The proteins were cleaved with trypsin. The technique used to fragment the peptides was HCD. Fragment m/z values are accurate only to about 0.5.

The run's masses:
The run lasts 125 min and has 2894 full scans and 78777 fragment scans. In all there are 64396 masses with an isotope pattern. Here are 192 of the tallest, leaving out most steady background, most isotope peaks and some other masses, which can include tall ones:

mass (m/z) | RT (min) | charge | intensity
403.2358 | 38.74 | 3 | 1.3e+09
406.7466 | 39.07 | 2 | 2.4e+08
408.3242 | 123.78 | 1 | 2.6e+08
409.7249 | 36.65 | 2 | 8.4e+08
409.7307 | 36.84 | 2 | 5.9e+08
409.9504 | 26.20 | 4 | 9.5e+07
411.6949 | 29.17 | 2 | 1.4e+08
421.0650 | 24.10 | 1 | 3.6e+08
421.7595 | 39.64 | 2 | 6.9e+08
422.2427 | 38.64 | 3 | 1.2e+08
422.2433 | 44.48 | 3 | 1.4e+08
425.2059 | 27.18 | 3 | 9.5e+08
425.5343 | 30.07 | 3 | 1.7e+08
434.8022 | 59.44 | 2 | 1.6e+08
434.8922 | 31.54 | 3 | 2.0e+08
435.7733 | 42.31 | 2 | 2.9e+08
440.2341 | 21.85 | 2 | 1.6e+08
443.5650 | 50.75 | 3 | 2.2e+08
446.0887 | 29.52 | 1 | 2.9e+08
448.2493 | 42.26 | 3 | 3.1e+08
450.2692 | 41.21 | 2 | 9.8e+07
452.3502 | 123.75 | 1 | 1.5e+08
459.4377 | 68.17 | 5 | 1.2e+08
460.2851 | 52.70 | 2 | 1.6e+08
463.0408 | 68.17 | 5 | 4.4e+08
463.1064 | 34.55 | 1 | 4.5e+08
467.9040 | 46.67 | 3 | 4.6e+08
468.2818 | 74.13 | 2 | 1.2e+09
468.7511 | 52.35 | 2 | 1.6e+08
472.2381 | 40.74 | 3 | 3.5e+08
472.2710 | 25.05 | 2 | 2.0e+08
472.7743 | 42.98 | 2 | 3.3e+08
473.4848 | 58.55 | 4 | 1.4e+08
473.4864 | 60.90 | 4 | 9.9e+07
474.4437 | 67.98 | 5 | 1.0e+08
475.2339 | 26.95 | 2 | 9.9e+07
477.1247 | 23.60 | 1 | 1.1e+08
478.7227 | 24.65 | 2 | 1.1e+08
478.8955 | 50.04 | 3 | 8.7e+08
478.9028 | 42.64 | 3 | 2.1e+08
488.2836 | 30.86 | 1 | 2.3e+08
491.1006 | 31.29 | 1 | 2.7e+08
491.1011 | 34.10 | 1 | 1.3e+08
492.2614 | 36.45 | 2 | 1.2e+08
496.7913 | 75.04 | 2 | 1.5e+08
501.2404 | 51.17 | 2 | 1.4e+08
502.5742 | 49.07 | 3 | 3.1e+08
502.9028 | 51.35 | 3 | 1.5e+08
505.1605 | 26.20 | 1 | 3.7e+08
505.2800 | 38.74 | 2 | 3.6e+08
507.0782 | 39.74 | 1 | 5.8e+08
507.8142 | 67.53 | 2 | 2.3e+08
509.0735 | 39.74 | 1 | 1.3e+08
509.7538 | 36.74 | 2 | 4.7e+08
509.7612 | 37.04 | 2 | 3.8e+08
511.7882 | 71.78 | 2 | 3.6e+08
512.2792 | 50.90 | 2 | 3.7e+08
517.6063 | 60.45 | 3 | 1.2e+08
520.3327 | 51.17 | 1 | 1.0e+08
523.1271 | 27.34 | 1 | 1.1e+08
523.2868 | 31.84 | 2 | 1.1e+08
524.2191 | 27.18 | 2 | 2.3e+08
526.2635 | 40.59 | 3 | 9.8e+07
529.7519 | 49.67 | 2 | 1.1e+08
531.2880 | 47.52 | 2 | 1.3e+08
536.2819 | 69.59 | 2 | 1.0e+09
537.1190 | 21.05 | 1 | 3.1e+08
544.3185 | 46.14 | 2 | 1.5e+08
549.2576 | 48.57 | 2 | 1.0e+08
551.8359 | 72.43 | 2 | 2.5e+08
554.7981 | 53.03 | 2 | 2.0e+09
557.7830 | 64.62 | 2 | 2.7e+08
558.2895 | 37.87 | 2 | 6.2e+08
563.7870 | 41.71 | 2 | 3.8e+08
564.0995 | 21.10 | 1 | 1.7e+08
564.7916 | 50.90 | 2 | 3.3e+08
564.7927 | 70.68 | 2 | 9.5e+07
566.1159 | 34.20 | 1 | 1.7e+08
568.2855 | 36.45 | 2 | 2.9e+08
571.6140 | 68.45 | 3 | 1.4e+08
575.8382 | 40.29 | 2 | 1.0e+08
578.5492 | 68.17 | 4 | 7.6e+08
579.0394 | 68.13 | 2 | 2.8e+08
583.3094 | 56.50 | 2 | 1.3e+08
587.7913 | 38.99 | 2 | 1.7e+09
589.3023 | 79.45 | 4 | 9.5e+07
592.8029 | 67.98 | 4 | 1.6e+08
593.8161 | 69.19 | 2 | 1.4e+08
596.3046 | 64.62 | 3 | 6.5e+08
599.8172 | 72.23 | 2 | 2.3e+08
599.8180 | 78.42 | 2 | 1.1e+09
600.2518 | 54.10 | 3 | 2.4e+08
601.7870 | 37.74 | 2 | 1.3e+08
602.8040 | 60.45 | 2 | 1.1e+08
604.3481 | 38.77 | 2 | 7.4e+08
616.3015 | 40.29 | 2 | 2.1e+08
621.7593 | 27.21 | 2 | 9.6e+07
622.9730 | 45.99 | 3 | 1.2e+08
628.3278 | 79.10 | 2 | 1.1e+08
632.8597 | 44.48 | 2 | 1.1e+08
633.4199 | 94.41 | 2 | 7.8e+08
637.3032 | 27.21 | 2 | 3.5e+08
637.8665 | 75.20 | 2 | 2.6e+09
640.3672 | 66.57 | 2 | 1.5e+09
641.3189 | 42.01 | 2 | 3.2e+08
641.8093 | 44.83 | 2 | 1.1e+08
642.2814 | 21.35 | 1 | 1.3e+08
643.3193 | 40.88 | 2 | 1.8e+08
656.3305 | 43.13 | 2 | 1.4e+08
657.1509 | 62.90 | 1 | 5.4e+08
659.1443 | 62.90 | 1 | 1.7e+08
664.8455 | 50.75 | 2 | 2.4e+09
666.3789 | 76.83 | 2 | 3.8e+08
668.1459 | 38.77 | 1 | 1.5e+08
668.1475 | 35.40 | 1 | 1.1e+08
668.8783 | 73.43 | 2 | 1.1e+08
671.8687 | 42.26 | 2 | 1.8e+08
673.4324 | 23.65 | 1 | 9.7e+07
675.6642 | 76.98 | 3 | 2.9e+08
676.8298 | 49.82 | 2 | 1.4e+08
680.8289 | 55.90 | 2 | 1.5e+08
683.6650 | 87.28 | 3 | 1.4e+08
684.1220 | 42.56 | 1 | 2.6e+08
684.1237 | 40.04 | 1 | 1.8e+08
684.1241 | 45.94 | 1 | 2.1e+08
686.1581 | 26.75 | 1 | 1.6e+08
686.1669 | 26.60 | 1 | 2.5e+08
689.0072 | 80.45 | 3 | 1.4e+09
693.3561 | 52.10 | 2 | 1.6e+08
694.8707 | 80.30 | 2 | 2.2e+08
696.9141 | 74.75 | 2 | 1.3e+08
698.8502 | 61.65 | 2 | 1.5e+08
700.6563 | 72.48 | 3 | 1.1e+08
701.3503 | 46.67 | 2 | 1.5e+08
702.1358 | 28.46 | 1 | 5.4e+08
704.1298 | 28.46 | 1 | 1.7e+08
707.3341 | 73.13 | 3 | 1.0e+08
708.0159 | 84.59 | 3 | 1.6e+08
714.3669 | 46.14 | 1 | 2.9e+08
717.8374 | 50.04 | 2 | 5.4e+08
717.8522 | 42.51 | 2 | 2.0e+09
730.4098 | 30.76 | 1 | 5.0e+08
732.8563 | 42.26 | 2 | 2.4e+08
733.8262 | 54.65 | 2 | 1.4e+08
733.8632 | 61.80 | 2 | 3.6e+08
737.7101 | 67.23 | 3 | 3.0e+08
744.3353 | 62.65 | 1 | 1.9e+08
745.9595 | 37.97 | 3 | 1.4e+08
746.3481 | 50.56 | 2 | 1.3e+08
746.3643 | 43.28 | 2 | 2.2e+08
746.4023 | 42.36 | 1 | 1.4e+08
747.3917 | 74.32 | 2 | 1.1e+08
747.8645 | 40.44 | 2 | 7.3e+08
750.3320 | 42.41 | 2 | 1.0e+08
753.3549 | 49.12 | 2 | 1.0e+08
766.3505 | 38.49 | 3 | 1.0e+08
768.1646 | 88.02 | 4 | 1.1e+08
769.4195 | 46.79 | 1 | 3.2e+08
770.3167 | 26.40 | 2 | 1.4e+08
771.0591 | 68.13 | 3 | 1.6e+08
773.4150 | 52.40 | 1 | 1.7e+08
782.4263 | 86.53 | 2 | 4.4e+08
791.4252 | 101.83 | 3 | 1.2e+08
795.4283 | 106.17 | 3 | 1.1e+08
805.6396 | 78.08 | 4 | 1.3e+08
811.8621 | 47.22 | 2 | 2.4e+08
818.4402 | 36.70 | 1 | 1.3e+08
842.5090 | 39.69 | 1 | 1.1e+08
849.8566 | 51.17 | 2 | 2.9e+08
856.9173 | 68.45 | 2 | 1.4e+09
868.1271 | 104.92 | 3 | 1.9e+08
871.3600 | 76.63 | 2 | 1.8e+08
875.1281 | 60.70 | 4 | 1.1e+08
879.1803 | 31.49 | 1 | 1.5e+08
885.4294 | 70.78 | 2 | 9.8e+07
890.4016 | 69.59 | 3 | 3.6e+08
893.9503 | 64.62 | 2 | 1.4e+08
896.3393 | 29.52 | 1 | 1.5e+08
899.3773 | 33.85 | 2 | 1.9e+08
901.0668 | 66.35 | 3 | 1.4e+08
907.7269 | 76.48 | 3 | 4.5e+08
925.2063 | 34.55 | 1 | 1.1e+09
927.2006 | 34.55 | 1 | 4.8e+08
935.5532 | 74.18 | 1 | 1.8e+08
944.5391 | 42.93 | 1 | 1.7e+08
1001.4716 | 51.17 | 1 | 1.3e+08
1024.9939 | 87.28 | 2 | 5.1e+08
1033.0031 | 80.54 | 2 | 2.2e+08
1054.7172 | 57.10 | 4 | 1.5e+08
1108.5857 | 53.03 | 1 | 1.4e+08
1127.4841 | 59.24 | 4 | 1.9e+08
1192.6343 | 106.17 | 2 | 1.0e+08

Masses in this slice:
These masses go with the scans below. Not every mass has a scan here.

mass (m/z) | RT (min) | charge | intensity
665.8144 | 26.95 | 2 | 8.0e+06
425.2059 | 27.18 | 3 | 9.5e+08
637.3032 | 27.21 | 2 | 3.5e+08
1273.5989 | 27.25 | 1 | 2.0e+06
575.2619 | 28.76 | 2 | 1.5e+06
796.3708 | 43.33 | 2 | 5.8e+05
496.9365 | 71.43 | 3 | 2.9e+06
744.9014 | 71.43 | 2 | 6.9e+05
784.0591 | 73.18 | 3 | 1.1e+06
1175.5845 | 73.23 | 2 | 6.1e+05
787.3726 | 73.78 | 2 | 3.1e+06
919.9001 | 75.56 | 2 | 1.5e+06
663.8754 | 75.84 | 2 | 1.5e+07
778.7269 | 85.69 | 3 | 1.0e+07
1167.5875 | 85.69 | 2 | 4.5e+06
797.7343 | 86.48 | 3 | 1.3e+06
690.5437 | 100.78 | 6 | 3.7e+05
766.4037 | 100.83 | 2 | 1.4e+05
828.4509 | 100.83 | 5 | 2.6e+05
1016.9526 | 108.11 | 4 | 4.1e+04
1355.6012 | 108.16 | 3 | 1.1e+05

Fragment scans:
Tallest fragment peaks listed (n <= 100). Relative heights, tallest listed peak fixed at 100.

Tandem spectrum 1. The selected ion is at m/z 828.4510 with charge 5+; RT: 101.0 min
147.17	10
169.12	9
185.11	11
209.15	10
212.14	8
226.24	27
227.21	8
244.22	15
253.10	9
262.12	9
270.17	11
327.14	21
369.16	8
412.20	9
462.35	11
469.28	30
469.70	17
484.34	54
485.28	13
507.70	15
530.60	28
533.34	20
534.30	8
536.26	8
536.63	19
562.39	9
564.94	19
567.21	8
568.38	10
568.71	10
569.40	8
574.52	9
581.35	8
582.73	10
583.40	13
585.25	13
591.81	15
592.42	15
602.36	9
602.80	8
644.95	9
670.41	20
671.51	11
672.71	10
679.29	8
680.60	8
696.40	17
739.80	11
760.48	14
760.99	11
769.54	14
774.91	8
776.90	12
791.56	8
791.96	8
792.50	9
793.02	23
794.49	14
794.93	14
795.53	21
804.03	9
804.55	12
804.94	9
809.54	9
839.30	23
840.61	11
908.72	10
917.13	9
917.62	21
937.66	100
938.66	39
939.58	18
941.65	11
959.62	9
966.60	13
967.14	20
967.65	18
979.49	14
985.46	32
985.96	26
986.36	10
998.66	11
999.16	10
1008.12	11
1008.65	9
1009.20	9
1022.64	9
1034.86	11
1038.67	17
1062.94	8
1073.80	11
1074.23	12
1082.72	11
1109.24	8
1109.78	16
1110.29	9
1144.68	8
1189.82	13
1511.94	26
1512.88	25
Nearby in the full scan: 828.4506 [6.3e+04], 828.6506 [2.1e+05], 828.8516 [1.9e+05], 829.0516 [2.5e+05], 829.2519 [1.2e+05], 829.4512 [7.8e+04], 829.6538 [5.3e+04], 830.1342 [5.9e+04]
Labelled peaks:
  147.17 y1
  262.12 y2
  462.35 y4
  533.34 y5
  670.41 y6
  769.54 y7
  840.61 y8
  937.66 y9
  469.28 y9++
  1038.67 y10
  1511.94 y14
  270.17 b2
  484.34 b4
  581.35 b5
  794.49 b7
  941.65 b8
  760.48 b13++
  917.13 b16++
  966.60 b17++
  1073.80 b19++
  1109.24 b20++
  985.46 b26+++
  244.22 y2-H2O
  485.28 b4 isotope
  534.30 y5 isotope
  671.51 y6 isotope
  938.66 y9 isotope
  1512.88 y14 isotope
Sequences that fit:
- LRVDPVNFKLLSHSLLVTLAC[+57.0215]HLPNDFTPAVHASLDK, 99%

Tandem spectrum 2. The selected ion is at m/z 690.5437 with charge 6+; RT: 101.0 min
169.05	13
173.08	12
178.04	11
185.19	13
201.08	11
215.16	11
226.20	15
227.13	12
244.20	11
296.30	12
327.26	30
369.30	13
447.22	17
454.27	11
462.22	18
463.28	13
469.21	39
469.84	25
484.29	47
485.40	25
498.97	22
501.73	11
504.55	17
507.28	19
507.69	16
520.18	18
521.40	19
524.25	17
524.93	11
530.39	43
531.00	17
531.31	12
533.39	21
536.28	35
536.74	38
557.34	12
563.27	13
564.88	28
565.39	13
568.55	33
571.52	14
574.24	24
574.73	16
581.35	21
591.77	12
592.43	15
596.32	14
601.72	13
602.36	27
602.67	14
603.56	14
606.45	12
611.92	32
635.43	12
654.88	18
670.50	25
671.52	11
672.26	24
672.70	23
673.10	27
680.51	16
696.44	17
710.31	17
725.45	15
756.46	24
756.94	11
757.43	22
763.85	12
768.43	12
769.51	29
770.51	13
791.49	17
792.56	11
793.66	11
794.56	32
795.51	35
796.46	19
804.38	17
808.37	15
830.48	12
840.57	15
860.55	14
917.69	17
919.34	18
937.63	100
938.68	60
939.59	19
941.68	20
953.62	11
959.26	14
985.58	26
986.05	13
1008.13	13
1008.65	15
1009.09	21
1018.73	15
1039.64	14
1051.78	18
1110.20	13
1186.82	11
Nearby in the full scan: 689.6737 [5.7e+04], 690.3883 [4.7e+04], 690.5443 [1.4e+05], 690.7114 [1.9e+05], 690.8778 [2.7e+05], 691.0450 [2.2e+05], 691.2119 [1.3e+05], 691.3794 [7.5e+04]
Same neutral mass as scan 1, at another charge and at about the same time. Recurring here: scan 1's b5, b7, b8, y5, y6, y7, y8 and y9.
Labelled peaks:
  533.39 y5
  670.50 y6
  769.51 y7
  840.57 y8
  937.63 y9
  369.30 b3
  185.19 b3++
  484.29 b4
  581.35 b5
  680.51 b6
  794.56 b7
  941.68 b8
  860.55 b15++
  244.20 y2-H2O
  671.52 y6 isotope
  770.51 y7 isotope
  938.68 y9 isotope
Sequences that fit:
- LRVDPVNFKLLSHSLLVTLAC[+57.0215]HLPNDFTPAVHASLDK, 99%

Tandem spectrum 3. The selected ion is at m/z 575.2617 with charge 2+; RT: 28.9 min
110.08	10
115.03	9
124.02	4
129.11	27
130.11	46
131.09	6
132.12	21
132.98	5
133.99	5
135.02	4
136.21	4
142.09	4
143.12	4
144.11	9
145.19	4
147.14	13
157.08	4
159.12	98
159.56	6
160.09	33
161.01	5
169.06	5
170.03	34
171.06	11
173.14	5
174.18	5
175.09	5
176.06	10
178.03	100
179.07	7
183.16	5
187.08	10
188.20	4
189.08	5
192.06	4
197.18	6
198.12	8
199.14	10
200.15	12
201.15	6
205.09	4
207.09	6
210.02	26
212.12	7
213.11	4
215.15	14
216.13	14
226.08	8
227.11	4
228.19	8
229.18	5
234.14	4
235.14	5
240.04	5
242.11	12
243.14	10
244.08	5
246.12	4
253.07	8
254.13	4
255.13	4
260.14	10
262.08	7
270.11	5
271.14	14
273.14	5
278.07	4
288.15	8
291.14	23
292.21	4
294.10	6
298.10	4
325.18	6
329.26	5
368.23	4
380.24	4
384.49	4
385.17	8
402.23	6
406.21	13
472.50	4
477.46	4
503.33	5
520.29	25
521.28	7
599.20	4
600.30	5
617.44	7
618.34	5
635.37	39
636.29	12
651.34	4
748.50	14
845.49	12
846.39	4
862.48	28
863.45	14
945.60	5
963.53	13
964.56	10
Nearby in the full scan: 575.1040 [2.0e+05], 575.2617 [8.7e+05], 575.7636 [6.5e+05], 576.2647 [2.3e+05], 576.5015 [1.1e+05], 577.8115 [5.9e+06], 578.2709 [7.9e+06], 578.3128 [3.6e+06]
Labelled peaks:
  147.14 y1
  234.14 y2
  291.14 y3
  406.21 y4
  520.29 y5
  635.37 y6
  748.50 y7
  862.48 y8
  963.53 y9
  288.15 b2
  402.23 b3
  129.11 y1-H2O
  130.11 y1-NH3
  216.13 y2-H2O
  270.11 b2-H2O
  385.17 b3-NH3
  260.14 a2
  521.28 y5 isotope
  636.29 y6 isotope
  863.45 y8 isotope
  964.56 y9 isotope
Sequences that fit:
- WTNIDNDGSK, 99%

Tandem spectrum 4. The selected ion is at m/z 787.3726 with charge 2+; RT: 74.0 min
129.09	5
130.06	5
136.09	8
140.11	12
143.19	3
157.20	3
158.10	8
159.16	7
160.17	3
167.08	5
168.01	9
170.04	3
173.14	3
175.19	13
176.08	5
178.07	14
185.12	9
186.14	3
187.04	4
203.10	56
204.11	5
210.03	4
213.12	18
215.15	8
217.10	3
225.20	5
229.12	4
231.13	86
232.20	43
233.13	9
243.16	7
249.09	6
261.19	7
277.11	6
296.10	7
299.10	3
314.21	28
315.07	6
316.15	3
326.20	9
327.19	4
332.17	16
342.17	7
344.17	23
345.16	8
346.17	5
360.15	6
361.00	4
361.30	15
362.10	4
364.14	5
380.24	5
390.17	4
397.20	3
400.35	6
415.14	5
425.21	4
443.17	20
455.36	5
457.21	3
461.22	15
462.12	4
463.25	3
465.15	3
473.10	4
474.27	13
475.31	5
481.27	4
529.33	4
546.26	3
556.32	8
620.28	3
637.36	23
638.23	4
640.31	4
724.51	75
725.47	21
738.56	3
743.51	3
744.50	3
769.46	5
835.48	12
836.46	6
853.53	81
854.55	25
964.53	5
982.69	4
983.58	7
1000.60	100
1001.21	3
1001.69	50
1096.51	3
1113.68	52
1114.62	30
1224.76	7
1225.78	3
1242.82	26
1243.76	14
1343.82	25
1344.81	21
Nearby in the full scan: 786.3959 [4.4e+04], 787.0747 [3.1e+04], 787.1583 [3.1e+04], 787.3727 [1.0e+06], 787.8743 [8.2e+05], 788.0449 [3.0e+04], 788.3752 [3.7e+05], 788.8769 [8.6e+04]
Labelled peaks:
  175.19 y1
  361.30 y3
  474.27 y4
  637.36 y5
  724.51 y6
  853.53 y7
  1000.60 y8
  1113.68 y9
  1242.82 y10
  1343.82 y11
  231.13 b2
  332.17 b3
  461.22 b4
  157.20 y1-H2O
  158.10 y1-NH3
  215.15 y2-NH3
  344.17 y3-NH3
  835.48 y7-H2O
  982.69 y8-H2O
  983.58 y8-NH3
  1224.76 y10-H2O
  213.12 b2-H2O
  314.21 b3-H2O
  443.17 b4-H2O
  556.32 b5-H2O
  203.10 a2
  136.09 immonium Y
  362.10 y3 isotope
  462.12 b4 isotope
  475.31 y4 isotope
  638.23 y5 isotope
  725.47 y6 isotope
  854.55 y7 isotope
  1114.62 y9 isotope
  1243.76 y10 isotope
  1344.81 y11 isotope
Sequences that fit:
- TETELFESYIEGR, 99%

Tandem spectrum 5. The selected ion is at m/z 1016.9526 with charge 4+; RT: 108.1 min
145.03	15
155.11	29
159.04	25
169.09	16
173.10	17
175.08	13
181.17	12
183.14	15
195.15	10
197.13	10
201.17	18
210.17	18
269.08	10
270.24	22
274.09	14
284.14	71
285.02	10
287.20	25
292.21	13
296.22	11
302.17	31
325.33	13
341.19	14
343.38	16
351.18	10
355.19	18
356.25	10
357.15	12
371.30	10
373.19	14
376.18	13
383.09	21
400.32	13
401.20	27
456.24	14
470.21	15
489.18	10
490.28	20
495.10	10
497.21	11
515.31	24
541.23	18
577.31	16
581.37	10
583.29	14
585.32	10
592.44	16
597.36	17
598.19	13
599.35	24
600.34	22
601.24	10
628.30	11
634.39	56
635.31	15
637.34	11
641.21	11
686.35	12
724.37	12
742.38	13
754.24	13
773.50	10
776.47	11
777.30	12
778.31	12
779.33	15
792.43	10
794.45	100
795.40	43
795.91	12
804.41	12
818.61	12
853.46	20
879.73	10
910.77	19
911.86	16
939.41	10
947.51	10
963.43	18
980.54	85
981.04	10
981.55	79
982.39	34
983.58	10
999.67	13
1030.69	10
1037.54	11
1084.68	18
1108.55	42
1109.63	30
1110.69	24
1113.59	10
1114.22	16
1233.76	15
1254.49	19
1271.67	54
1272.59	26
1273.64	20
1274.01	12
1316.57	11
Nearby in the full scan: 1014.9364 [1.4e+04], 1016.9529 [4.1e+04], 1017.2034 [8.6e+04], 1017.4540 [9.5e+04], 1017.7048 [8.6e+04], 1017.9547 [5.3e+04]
Labelled peaks:
  175.08 y1
  376.18 y3
  490.28 y4
  577.31 y5
  634.39 y6
  794.45 y7
  980.54 y8
  1108.55 y9
  1271.67 y10
  173.10 b2
  302.17 b3
  401.20 b4
  597.36 b6
  1233.76 b11
  963.43 y8-NH3
  284.14 b3-H2O
  159.04 immonium W
  635.31 y6 isotope
  795.40 y7 isotope
  1109.63 y9 isotope
  1272.59 y10 isotope
Sequences that fit:
- ATEVPVSWESFNNGDC[+57.0215]FILDLGNDIYQWC[+57.0215]GSNSNR, 99%

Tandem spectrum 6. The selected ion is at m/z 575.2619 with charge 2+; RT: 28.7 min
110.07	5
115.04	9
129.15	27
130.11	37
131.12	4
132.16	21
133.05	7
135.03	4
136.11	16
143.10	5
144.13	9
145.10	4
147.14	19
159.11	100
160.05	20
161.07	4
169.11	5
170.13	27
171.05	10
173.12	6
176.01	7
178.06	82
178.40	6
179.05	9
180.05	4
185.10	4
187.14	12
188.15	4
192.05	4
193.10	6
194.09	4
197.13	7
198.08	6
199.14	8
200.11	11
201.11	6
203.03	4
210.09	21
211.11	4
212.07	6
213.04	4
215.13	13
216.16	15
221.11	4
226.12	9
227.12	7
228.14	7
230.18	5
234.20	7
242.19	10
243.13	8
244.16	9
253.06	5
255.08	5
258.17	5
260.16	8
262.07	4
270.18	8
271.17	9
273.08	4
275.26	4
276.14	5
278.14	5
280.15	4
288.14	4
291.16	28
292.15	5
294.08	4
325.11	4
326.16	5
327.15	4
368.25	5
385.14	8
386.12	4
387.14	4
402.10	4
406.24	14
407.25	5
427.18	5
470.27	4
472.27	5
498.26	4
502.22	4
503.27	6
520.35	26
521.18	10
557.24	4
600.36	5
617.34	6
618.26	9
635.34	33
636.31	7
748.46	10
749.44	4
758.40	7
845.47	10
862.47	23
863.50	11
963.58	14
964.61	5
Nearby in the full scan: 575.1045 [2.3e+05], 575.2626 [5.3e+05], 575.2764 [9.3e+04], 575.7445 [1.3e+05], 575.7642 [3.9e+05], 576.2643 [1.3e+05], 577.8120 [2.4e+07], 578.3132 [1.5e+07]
The same precursor as scan 3 and at about the same time. The peaks in common include that scan's y2, y3, y4, y5, y6, y7, y8 and y9.
Labelled peaks:
  147.14 y1
  234.20 y2
  291.16 y3
  406.24 y4
  520.35 y5
  635.34 y6
  748.46 y7
  862.47 y8
  963.58 y9
  288.14 b2
  129.15 y1-H2O
  130.11 y1-NH3
  216.16 y2-H2O
  503.27 y5-NH3
  617.34 y6-H2O
  618.26 y6-NH3
  845.47 y8-NH3
  270.18 b2-H2O
  385.14 b3-NH3
  498.26 b4-NH3
  260.16 a2
  407.25 y4 isotope
  521.18 y5 isotope
  636.31 y6 isotope
  749.44 y7 isotope
  863.50 y8 isotope
  964.61 y9 isotope
Sequences that fit:
- WTNIDNDGSK, 99%

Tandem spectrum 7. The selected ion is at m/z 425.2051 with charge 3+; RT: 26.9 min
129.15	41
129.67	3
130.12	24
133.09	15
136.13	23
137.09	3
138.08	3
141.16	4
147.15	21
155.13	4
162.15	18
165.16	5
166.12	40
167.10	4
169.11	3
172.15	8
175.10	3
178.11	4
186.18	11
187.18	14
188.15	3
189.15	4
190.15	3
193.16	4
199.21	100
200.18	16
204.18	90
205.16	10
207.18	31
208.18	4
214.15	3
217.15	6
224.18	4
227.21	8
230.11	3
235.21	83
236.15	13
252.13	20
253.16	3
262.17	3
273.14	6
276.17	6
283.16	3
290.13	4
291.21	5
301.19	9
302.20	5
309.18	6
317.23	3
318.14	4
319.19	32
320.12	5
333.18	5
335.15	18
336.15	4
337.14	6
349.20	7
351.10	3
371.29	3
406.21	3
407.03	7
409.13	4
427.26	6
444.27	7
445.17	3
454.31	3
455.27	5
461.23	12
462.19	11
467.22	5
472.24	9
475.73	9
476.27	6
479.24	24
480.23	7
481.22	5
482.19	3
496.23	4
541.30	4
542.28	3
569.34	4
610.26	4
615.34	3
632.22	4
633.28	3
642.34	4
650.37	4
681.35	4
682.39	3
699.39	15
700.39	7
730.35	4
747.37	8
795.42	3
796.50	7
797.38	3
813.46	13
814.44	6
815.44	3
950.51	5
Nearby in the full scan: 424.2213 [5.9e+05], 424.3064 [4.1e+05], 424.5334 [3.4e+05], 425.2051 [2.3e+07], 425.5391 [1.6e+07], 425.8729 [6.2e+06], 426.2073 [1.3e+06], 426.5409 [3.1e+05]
Labelled peaks:
  147.15 y1
  204.18 y2
  319.19 y3
  479.24 y4
  642.34 y5
  699.39 y6
  813.46 y7
  950.51 y8
  475.73 y8++
  227.21 b2
  795.42 b7
  129.15 y1-H2O
  186.18 y2-H2O
  187.18 y2-NH3
  301.19 y3-H2O
  199.21 a2
  461.23 b4 or y4-H2O
  136.13 immonium Y
  480.23 y4 isotope
  700.39 y6 isotope
  814.44 y7 isotope
Sequences that fit:
- LIPHNGYC[+57.0215]DGK, 99%

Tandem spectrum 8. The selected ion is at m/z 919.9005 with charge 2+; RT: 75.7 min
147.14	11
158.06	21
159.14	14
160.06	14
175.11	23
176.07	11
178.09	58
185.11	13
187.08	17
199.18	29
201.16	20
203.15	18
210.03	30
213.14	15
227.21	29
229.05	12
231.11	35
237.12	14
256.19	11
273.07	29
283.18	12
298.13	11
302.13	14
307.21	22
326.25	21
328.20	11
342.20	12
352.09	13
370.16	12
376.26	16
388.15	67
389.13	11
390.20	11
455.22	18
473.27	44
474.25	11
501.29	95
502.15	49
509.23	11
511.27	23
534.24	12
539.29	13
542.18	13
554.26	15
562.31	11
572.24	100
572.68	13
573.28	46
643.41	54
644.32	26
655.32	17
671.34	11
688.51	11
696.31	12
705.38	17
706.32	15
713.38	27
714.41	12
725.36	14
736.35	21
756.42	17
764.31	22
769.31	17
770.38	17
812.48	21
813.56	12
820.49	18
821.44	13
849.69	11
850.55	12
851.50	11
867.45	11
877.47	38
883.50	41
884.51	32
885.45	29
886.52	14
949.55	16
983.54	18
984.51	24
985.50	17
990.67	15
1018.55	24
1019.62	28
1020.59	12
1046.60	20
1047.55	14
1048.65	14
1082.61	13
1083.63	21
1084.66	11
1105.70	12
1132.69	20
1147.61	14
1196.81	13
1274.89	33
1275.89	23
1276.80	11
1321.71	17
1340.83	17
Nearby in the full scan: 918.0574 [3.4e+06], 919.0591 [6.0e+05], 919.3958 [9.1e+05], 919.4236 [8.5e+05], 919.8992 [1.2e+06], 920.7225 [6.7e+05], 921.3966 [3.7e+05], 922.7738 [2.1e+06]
Labelled peaks:
  147.14 y1
  307.21 y2
  511.27 y4
  655.32 y6
  769.31 y7
  983.54 y9
  1082.61 y10
  256.19 b2-H2O
Sequences that fit:
- [+43.0058]-DDDIAALVVDNGSGM[+15.9949]C[+57.0215]K, 40%

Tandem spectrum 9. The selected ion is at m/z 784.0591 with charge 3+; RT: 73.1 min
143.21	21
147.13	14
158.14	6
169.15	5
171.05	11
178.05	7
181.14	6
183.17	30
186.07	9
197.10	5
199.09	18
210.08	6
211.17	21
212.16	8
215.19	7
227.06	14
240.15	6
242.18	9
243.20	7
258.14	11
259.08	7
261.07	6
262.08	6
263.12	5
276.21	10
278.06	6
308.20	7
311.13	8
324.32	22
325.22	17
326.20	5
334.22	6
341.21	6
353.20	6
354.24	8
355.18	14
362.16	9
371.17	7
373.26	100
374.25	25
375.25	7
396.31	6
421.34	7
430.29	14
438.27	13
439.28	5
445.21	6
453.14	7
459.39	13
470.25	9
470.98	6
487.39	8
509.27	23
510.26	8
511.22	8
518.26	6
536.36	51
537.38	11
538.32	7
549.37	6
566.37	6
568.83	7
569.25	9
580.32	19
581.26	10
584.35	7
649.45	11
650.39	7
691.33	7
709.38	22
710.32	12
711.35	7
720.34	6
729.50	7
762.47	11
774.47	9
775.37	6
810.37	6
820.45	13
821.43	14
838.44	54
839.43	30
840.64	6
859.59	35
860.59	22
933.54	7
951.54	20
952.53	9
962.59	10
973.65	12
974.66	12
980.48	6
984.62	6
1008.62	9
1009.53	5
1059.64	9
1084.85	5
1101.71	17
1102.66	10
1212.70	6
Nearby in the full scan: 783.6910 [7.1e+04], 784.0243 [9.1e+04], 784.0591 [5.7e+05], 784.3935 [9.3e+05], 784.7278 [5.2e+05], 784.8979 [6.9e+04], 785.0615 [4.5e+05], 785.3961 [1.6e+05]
Labelled peaks:
  147.13 y1
  276.21 y2
  373.26 y3
  536.36 y4
  649.45 y5
  762.47 y6
  859.59 y7
  430.29 y7++
  973.65 y8
  487.39 y8++
  1101.71 y10
  171.05 b2
  1008.62 b9
  1212.70 y11-NH3
  143.21 a2
  240.15 a3
  374.25 y3 isotope
  537.38 y4 isotope
  860.59 y7 isotope
  1009.53 b9 isotope
Sequences that fit:
- GIPTYM[+15.9949]AEEIQGANPILYPEK, 99%

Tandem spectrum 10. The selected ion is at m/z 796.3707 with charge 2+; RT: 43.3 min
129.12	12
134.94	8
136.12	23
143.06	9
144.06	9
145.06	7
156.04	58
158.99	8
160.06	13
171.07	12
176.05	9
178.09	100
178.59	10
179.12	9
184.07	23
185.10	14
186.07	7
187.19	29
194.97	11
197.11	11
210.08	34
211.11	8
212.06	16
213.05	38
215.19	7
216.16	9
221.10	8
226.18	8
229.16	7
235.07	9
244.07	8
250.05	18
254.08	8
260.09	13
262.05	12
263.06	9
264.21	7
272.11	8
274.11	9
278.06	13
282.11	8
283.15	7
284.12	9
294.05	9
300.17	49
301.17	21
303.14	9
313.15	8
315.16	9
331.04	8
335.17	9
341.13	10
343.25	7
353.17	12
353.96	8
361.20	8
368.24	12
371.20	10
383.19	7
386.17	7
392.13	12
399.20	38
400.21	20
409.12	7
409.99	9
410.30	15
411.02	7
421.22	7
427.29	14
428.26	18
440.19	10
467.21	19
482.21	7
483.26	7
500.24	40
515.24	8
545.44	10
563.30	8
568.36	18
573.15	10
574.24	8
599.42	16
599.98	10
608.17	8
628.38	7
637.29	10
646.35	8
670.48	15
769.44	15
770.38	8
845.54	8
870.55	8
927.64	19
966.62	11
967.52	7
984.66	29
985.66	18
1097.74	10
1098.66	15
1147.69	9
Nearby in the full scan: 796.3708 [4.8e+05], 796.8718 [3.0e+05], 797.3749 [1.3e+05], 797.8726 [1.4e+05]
Labelled peaks:
  156.04 y1
  213.05 y2
  300.17 y3
  399.20 y4
  500.24 y5
  599.42 y6
  670.48 y7
  769.44 y8
  870.55 y9
  927.64 y10
  984.66 y11
  1147.69 y12
  331.04 b4
  608.17 b6
  282.11 y3-H2O
  482.21 y5-H2O
  184.07 b3-H2O
  313.15 b4-H2O
  427.29 b5-H2O
  428.26 b5-NH3
  303.14 a4
  637.29 a7
  136.12 immonium Y
  770.38 y8 isotope
  985.66 y11 isotope
Sequences that fit:
- GSGENYGGTVAVTVSGH, 99%

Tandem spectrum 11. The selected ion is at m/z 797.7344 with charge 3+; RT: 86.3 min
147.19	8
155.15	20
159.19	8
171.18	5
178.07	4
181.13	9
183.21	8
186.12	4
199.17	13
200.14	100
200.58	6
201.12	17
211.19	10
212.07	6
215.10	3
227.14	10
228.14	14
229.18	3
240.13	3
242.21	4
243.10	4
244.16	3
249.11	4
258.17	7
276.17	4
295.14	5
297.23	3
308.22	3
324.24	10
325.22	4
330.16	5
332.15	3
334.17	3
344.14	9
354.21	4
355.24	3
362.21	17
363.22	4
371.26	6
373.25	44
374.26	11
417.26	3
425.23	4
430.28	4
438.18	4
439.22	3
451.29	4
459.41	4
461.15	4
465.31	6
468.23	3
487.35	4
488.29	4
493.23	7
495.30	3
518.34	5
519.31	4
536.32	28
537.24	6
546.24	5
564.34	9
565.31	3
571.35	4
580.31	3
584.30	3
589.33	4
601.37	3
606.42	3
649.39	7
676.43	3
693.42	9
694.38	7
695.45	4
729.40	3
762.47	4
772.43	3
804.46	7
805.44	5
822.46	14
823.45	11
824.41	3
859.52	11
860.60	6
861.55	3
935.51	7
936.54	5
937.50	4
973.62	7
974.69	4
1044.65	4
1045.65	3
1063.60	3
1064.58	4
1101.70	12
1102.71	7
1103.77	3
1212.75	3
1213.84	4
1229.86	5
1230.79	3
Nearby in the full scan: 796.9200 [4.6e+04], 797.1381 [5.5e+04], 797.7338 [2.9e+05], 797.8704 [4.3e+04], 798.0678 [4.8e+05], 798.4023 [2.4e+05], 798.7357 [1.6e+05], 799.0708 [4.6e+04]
Relative to scan 9, the neutral mass is about 41.03 Da heavier. Shared peaks include scan 9's y2, y3, y4, y5, y6, y7, y8 and y10.
Labelled peaks:
  147.19 y1
  276.17 y2
  373.25 y3
  536.32 y4
  649.39 y5
  762.47 y6
  859.52 y7
  973.62 y8
  1044.65 y9
  1101.70 y10
  228.14 b2
  589.33 b5
  258.17 y2-H2O
  518.34 y4-H2O
  211.19 b2-NH3
  571.35 b5-H2O
  200.14 a2
  297.23 a3
  374.26 y3 isotope
  537.24 y4 isotope
  860.60 y7 isotope
  974.69 y8 isotope
  1045.65 y9 isotope
  1102.71 y10 isotope
Sequences that fit:
- [+57.0215]-GIPTYMAEEIQGANPILYPEK, 75%

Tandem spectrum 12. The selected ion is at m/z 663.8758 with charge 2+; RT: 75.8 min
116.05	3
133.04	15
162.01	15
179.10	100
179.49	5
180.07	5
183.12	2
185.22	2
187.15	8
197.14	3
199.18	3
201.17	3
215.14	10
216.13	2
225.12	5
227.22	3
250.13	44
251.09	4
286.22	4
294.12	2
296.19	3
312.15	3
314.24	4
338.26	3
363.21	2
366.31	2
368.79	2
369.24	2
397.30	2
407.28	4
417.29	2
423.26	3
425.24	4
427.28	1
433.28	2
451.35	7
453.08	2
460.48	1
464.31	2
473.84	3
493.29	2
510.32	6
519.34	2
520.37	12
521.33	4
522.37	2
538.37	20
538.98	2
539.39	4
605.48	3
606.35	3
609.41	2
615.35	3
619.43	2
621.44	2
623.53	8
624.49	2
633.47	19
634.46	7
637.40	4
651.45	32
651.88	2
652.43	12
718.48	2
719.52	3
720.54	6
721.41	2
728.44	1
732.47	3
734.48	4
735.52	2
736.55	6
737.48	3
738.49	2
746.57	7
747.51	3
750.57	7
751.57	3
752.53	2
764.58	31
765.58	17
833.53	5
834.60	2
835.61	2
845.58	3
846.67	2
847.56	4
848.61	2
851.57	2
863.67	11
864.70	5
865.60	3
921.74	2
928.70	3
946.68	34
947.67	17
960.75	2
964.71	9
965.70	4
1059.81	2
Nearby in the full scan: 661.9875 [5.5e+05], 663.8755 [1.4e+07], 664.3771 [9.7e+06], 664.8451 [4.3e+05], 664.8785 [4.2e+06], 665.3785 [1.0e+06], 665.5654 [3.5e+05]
Labelled peaks:
  179.10 y1
  250.13 y2
  363.21 y3
  464.31 y4
  227.22 b2
  314.24 b3
  451.35 b4
  538.37 b5
  651.45 b6
  764.58 b7
  863.67 b8
  964.71 b9
  296.19 b3-H2O
  433.28 b4-H2O
  520.37 b5-H2O
  633.47 b6-H2O
  746.57 b7-H2O
  845.58 b8-H2O
  946.68 b9-H2O
  199.18 a2
  286.22 a3
  510.32 a5
  736.55 a7
  521.33 b5-H2O isotope
  634.46 b6-H2O isotope
  747.51 b7-H2O isotope
  765.58 b7 isotope
  846.67 b8-H2O isotope
  864.70 b8 isotope
  947.67 b9-H2O isotope
  965.70 b9 isotope
Sequences that fit:
- LLSHSLLVTLAC[+57.0215], 99%

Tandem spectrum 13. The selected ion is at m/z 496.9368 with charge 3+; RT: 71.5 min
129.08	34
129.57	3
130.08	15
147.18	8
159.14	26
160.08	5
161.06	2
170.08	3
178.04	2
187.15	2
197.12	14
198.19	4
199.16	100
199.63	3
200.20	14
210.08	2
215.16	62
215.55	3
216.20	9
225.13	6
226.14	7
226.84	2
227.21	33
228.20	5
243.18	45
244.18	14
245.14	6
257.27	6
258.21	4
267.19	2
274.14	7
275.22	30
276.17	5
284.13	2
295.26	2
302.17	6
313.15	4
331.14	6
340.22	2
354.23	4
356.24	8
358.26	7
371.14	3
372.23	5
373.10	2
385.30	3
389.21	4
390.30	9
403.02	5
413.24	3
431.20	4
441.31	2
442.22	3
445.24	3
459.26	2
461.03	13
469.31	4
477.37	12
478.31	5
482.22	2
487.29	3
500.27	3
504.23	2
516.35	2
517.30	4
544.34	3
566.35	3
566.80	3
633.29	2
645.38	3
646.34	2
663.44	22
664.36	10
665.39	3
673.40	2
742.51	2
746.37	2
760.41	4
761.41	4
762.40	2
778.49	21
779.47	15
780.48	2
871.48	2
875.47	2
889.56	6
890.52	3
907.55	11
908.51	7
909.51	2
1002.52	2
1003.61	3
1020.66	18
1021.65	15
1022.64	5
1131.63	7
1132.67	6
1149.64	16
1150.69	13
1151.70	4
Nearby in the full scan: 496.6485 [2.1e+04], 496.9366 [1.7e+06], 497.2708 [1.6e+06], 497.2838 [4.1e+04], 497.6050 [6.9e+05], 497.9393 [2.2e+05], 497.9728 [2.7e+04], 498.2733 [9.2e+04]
Labelled peaks:
  147.18 y1
  275.22 y2
  390.30 y3
  477.37 y4
  663.44 y5
  778.49 y6
  907.55 y7
  1020.66 y8
  1149.64 y9
  227.21 b2
  469.31 b4
  129.08 y1-H2O
  257.27 y2-H2O
  645.38 y5-H2O
  199.16 a2
  159.14 immonium W
  478.31 y4 isotope
  664.36 y5 isotope
  908.51 y7 isotope
  1150.69 y9 isotope
Sequences that fit:
- LLIELEDWSDKK, 99%

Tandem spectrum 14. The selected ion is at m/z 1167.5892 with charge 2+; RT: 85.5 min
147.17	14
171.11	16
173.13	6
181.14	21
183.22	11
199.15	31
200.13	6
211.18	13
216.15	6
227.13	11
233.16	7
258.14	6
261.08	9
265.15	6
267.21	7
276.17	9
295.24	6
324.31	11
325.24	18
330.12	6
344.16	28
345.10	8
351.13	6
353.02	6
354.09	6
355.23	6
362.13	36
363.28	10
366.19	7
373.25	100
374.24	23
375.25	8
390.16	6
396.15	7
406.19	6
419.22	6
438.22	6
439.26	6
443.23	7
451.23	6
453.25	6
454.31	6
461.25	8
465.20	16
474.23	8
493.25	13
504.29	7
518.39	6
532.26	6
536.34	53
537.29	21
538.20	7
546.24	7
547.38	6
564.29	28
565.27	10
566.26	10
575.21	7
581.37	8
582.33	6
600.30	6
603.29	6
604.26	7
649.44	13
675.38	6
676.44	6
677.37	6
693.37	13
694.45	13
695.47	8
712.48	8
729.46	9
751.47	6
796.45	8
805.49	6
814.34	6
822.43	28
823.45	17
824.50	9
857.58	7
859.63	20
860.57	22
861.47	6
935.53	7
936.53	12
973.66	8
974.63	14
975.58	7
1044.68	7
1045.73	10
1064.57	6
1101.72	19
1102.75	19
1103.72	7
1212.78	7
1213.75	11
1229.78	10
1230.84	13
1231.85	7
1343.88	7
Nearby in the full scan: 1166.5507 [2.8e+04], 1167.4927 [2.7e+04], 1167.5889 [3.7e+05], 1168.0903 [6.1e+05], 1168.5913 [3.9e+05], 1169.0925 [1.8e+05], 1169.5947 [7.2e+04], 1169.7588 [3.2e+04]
Against scan 9, the neutral mass is about 15.99 Da lighter. Shared peaks include scan 9's y1, y2, y3, y4, y5, y7, y8 and y10.
Labelled peaks:
  147.17 y1
  276.17 y2
  373.25 y3
  536.34 y4
  649.44 y5
  859.63 y7
  973.66 y8
  1044.68 y9
  1101.72 y10
  1229.78 y11
  171.11 b2
  532.26 b5
  258.14 y2-H2O
  355.23 y3-H2O
  518.39 y4-H2O
  504.29 a5
  974.63 y17-H2O++ or b9-H2O
  374.24 y3 isotope
  537.29 y4 isotope
Sequences that fit:
- GIPTYMAEEIQGANPILYPEK, 99%

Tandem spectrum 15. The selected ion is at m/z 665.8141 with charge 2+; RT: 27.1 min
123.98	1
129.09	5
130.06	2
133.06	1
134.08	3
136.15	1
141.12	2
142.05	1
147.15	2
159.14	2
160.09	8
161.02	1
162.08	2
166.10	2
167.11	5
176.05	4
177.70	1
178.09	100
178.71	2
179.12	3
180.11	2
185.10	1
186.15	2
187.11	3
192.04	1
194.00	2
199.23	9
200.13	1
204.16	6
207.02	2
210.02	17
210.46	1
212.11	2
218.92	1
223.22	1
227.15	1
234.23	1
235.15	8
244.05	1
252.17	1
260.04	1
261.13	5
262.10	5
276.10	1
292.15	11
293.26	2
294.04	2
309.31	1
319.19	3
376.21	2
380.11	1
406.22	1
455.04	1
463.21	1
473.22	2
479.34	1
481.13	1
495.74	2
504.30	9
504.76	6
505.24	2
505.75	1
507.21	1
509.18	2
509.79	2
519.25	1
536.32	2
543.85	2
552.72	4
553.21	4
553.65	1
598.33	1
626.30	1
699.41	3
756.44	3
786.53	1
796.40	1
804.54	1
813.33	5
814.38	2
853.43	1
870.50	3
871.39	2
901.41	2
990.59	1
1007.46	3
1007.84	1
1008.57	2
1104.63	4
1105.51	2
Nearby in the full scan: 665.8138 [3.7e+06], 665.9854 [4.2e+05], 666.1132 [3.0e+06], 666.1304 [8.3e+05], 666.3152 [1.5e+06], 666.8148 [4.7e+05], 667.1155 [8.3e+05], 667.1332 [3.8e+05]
Labelled peaks:
  147.15 y1
  204.16 y2
  319.19 y3
  699.41 y6
  813.33 y7
  1007.46 y8
  504.30 y8++
  1104.63 y9
  552.72 y9++
  129.09 y1-H2O
  187.11 y2-NH3
  199.23 a2
  814.38 y7 isotope
  1105.51 y9 isotope
Sequences that fit:
- LIPH[+57.0215]NGYC[+57.0215]DGK, 35%
- LIPHNGYC[+57.0215]D[+57.0215]GK, 5%
Positional isomers that this scan does not fully resolve.

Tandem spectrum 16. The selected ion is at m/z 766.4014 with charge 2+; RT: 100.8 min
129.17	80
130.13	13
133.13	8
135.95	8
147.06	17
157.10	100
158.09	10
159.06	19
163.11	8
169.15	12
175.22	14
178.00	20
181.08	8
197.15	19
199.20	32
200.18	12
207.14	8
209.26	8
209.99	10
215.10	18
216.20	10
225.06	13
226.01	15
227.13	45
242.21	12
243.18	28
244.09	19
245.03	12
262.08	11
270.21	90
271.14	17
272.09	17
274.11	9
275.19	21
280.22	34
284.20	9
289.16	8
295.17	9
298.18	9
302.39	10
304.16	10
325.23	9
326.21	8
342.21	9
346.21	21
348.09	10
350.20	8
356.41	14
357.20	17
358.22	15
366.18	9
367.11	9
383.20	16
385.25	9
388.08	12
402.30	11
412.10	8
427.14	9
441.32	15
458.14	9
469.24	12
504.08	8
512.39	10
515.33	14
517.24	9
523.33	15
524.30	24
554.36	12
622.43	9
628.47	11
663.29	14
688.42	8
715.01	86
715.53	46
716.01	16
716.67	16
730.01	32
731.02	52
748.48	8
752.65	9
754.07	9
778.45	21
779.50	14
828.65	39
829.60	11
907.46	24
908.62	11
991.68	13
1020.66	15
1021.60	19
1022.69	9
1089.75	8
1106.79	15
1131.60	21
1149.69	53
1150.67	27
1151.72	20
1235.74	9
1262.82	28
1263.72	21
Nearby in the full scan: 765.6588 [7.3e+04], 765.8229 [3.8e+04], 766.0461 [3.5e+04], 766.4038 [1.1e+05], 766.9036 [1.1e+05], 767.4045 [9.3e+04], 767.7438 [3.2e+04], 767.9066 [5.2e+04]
Relative to scan 13, the neutral mass is about 43.00 Da heavier. The peaks in common include scan 13's y1, y2, y5, y6, y7, y8 and y9. Moved by the same mass: scan 13's b2 to 270.21, b4 to 512.39.
Labelled peaks:
  147.06 y1
  275.19 y2
  663.29 y5
  778.45 y6
  907.46 y7
  1020.66 y8
  1149.69 y9
  688.42 y11++
  157.10 b1
  270.21 b2
  383.20 b3
  512.39 b4
  1131.60 y9-H2O
  129.17 a1
  242.21 a2
  159.06 immonium W
  779.50 y6 isotope
  908.62 y7 isotope
  1150.67 y9 isotope
Sequences that fit:
- [+43.0058]-LLIELEDWSDKK, 90%

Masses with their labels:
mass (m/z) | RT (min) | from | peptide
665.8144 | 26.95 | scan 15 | LIPH[+57.0215]NGYC[+57.0215]DGK (only a guess)
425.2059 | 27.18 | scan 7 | LIPHNGYC[+57.0215]DGK
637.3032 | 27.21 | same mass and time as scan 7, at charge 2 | LIPHNGYC[+57.0215]DGK
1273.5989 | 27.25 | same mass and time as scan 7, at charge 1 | LIPHNGYC[+57.0215]DGK
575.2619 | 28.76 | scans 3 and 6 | WTNIDNDGSK
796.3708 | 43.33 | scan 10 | GSGENYGGTVAVTVSGH
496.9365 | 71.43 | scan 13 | LLIELEDWSDKK
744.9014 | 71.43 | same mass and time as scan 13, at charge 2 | LLIELEDWSDKK
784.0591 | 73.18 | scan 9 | GIPTYM[+15.9949]AEEIQGANPILYPEK
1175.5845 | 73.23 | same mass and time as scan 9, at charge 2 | GIPTYM[+15.9949]AEEIQGANPILYPEK
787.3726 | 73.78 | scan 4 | TETELFESYIEGR
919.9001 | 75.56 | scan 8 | [+43.0058]-DDDIAALVVDNGSGM[+15.9949]C[+57.0215]K (only a guess)
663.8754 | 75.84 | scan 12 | LLSHSLLVTLAC[+57.0215]
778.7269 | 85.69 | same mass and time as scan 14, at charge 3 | GIPTYMAEEIQGANPILYPEK
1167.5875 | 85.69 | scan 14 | GIPTYMAEEIQGANPILYPEK
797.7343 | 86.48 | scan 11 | [+57.0215]-GIPTYMAEEIQGANPILYPEK (uncertain)
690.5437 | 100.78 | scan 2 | LRVDPVNFKLLSHSLLVTLAC[+57.0215]HLPNDFTPAVHASLDK
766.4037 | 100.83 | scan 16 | [+43.0058]-LLIELEDWSDKK
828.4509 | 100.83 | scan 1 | LRVDPVNFKLLSHSLLVTLAC[+57.0215]HLPNDFTPAVHASLDK
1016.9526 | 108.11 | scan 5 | ATEVPVSWESFNNGDC[+57.0215]FILDLGNDIYQWC[+57.0215]GSNSNR
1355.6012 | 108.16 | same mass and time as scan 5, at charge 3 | ATEVPVSWESFNNGDC[+57.0215]FILDLGNDIYQWC[+57.0215]GSNSNR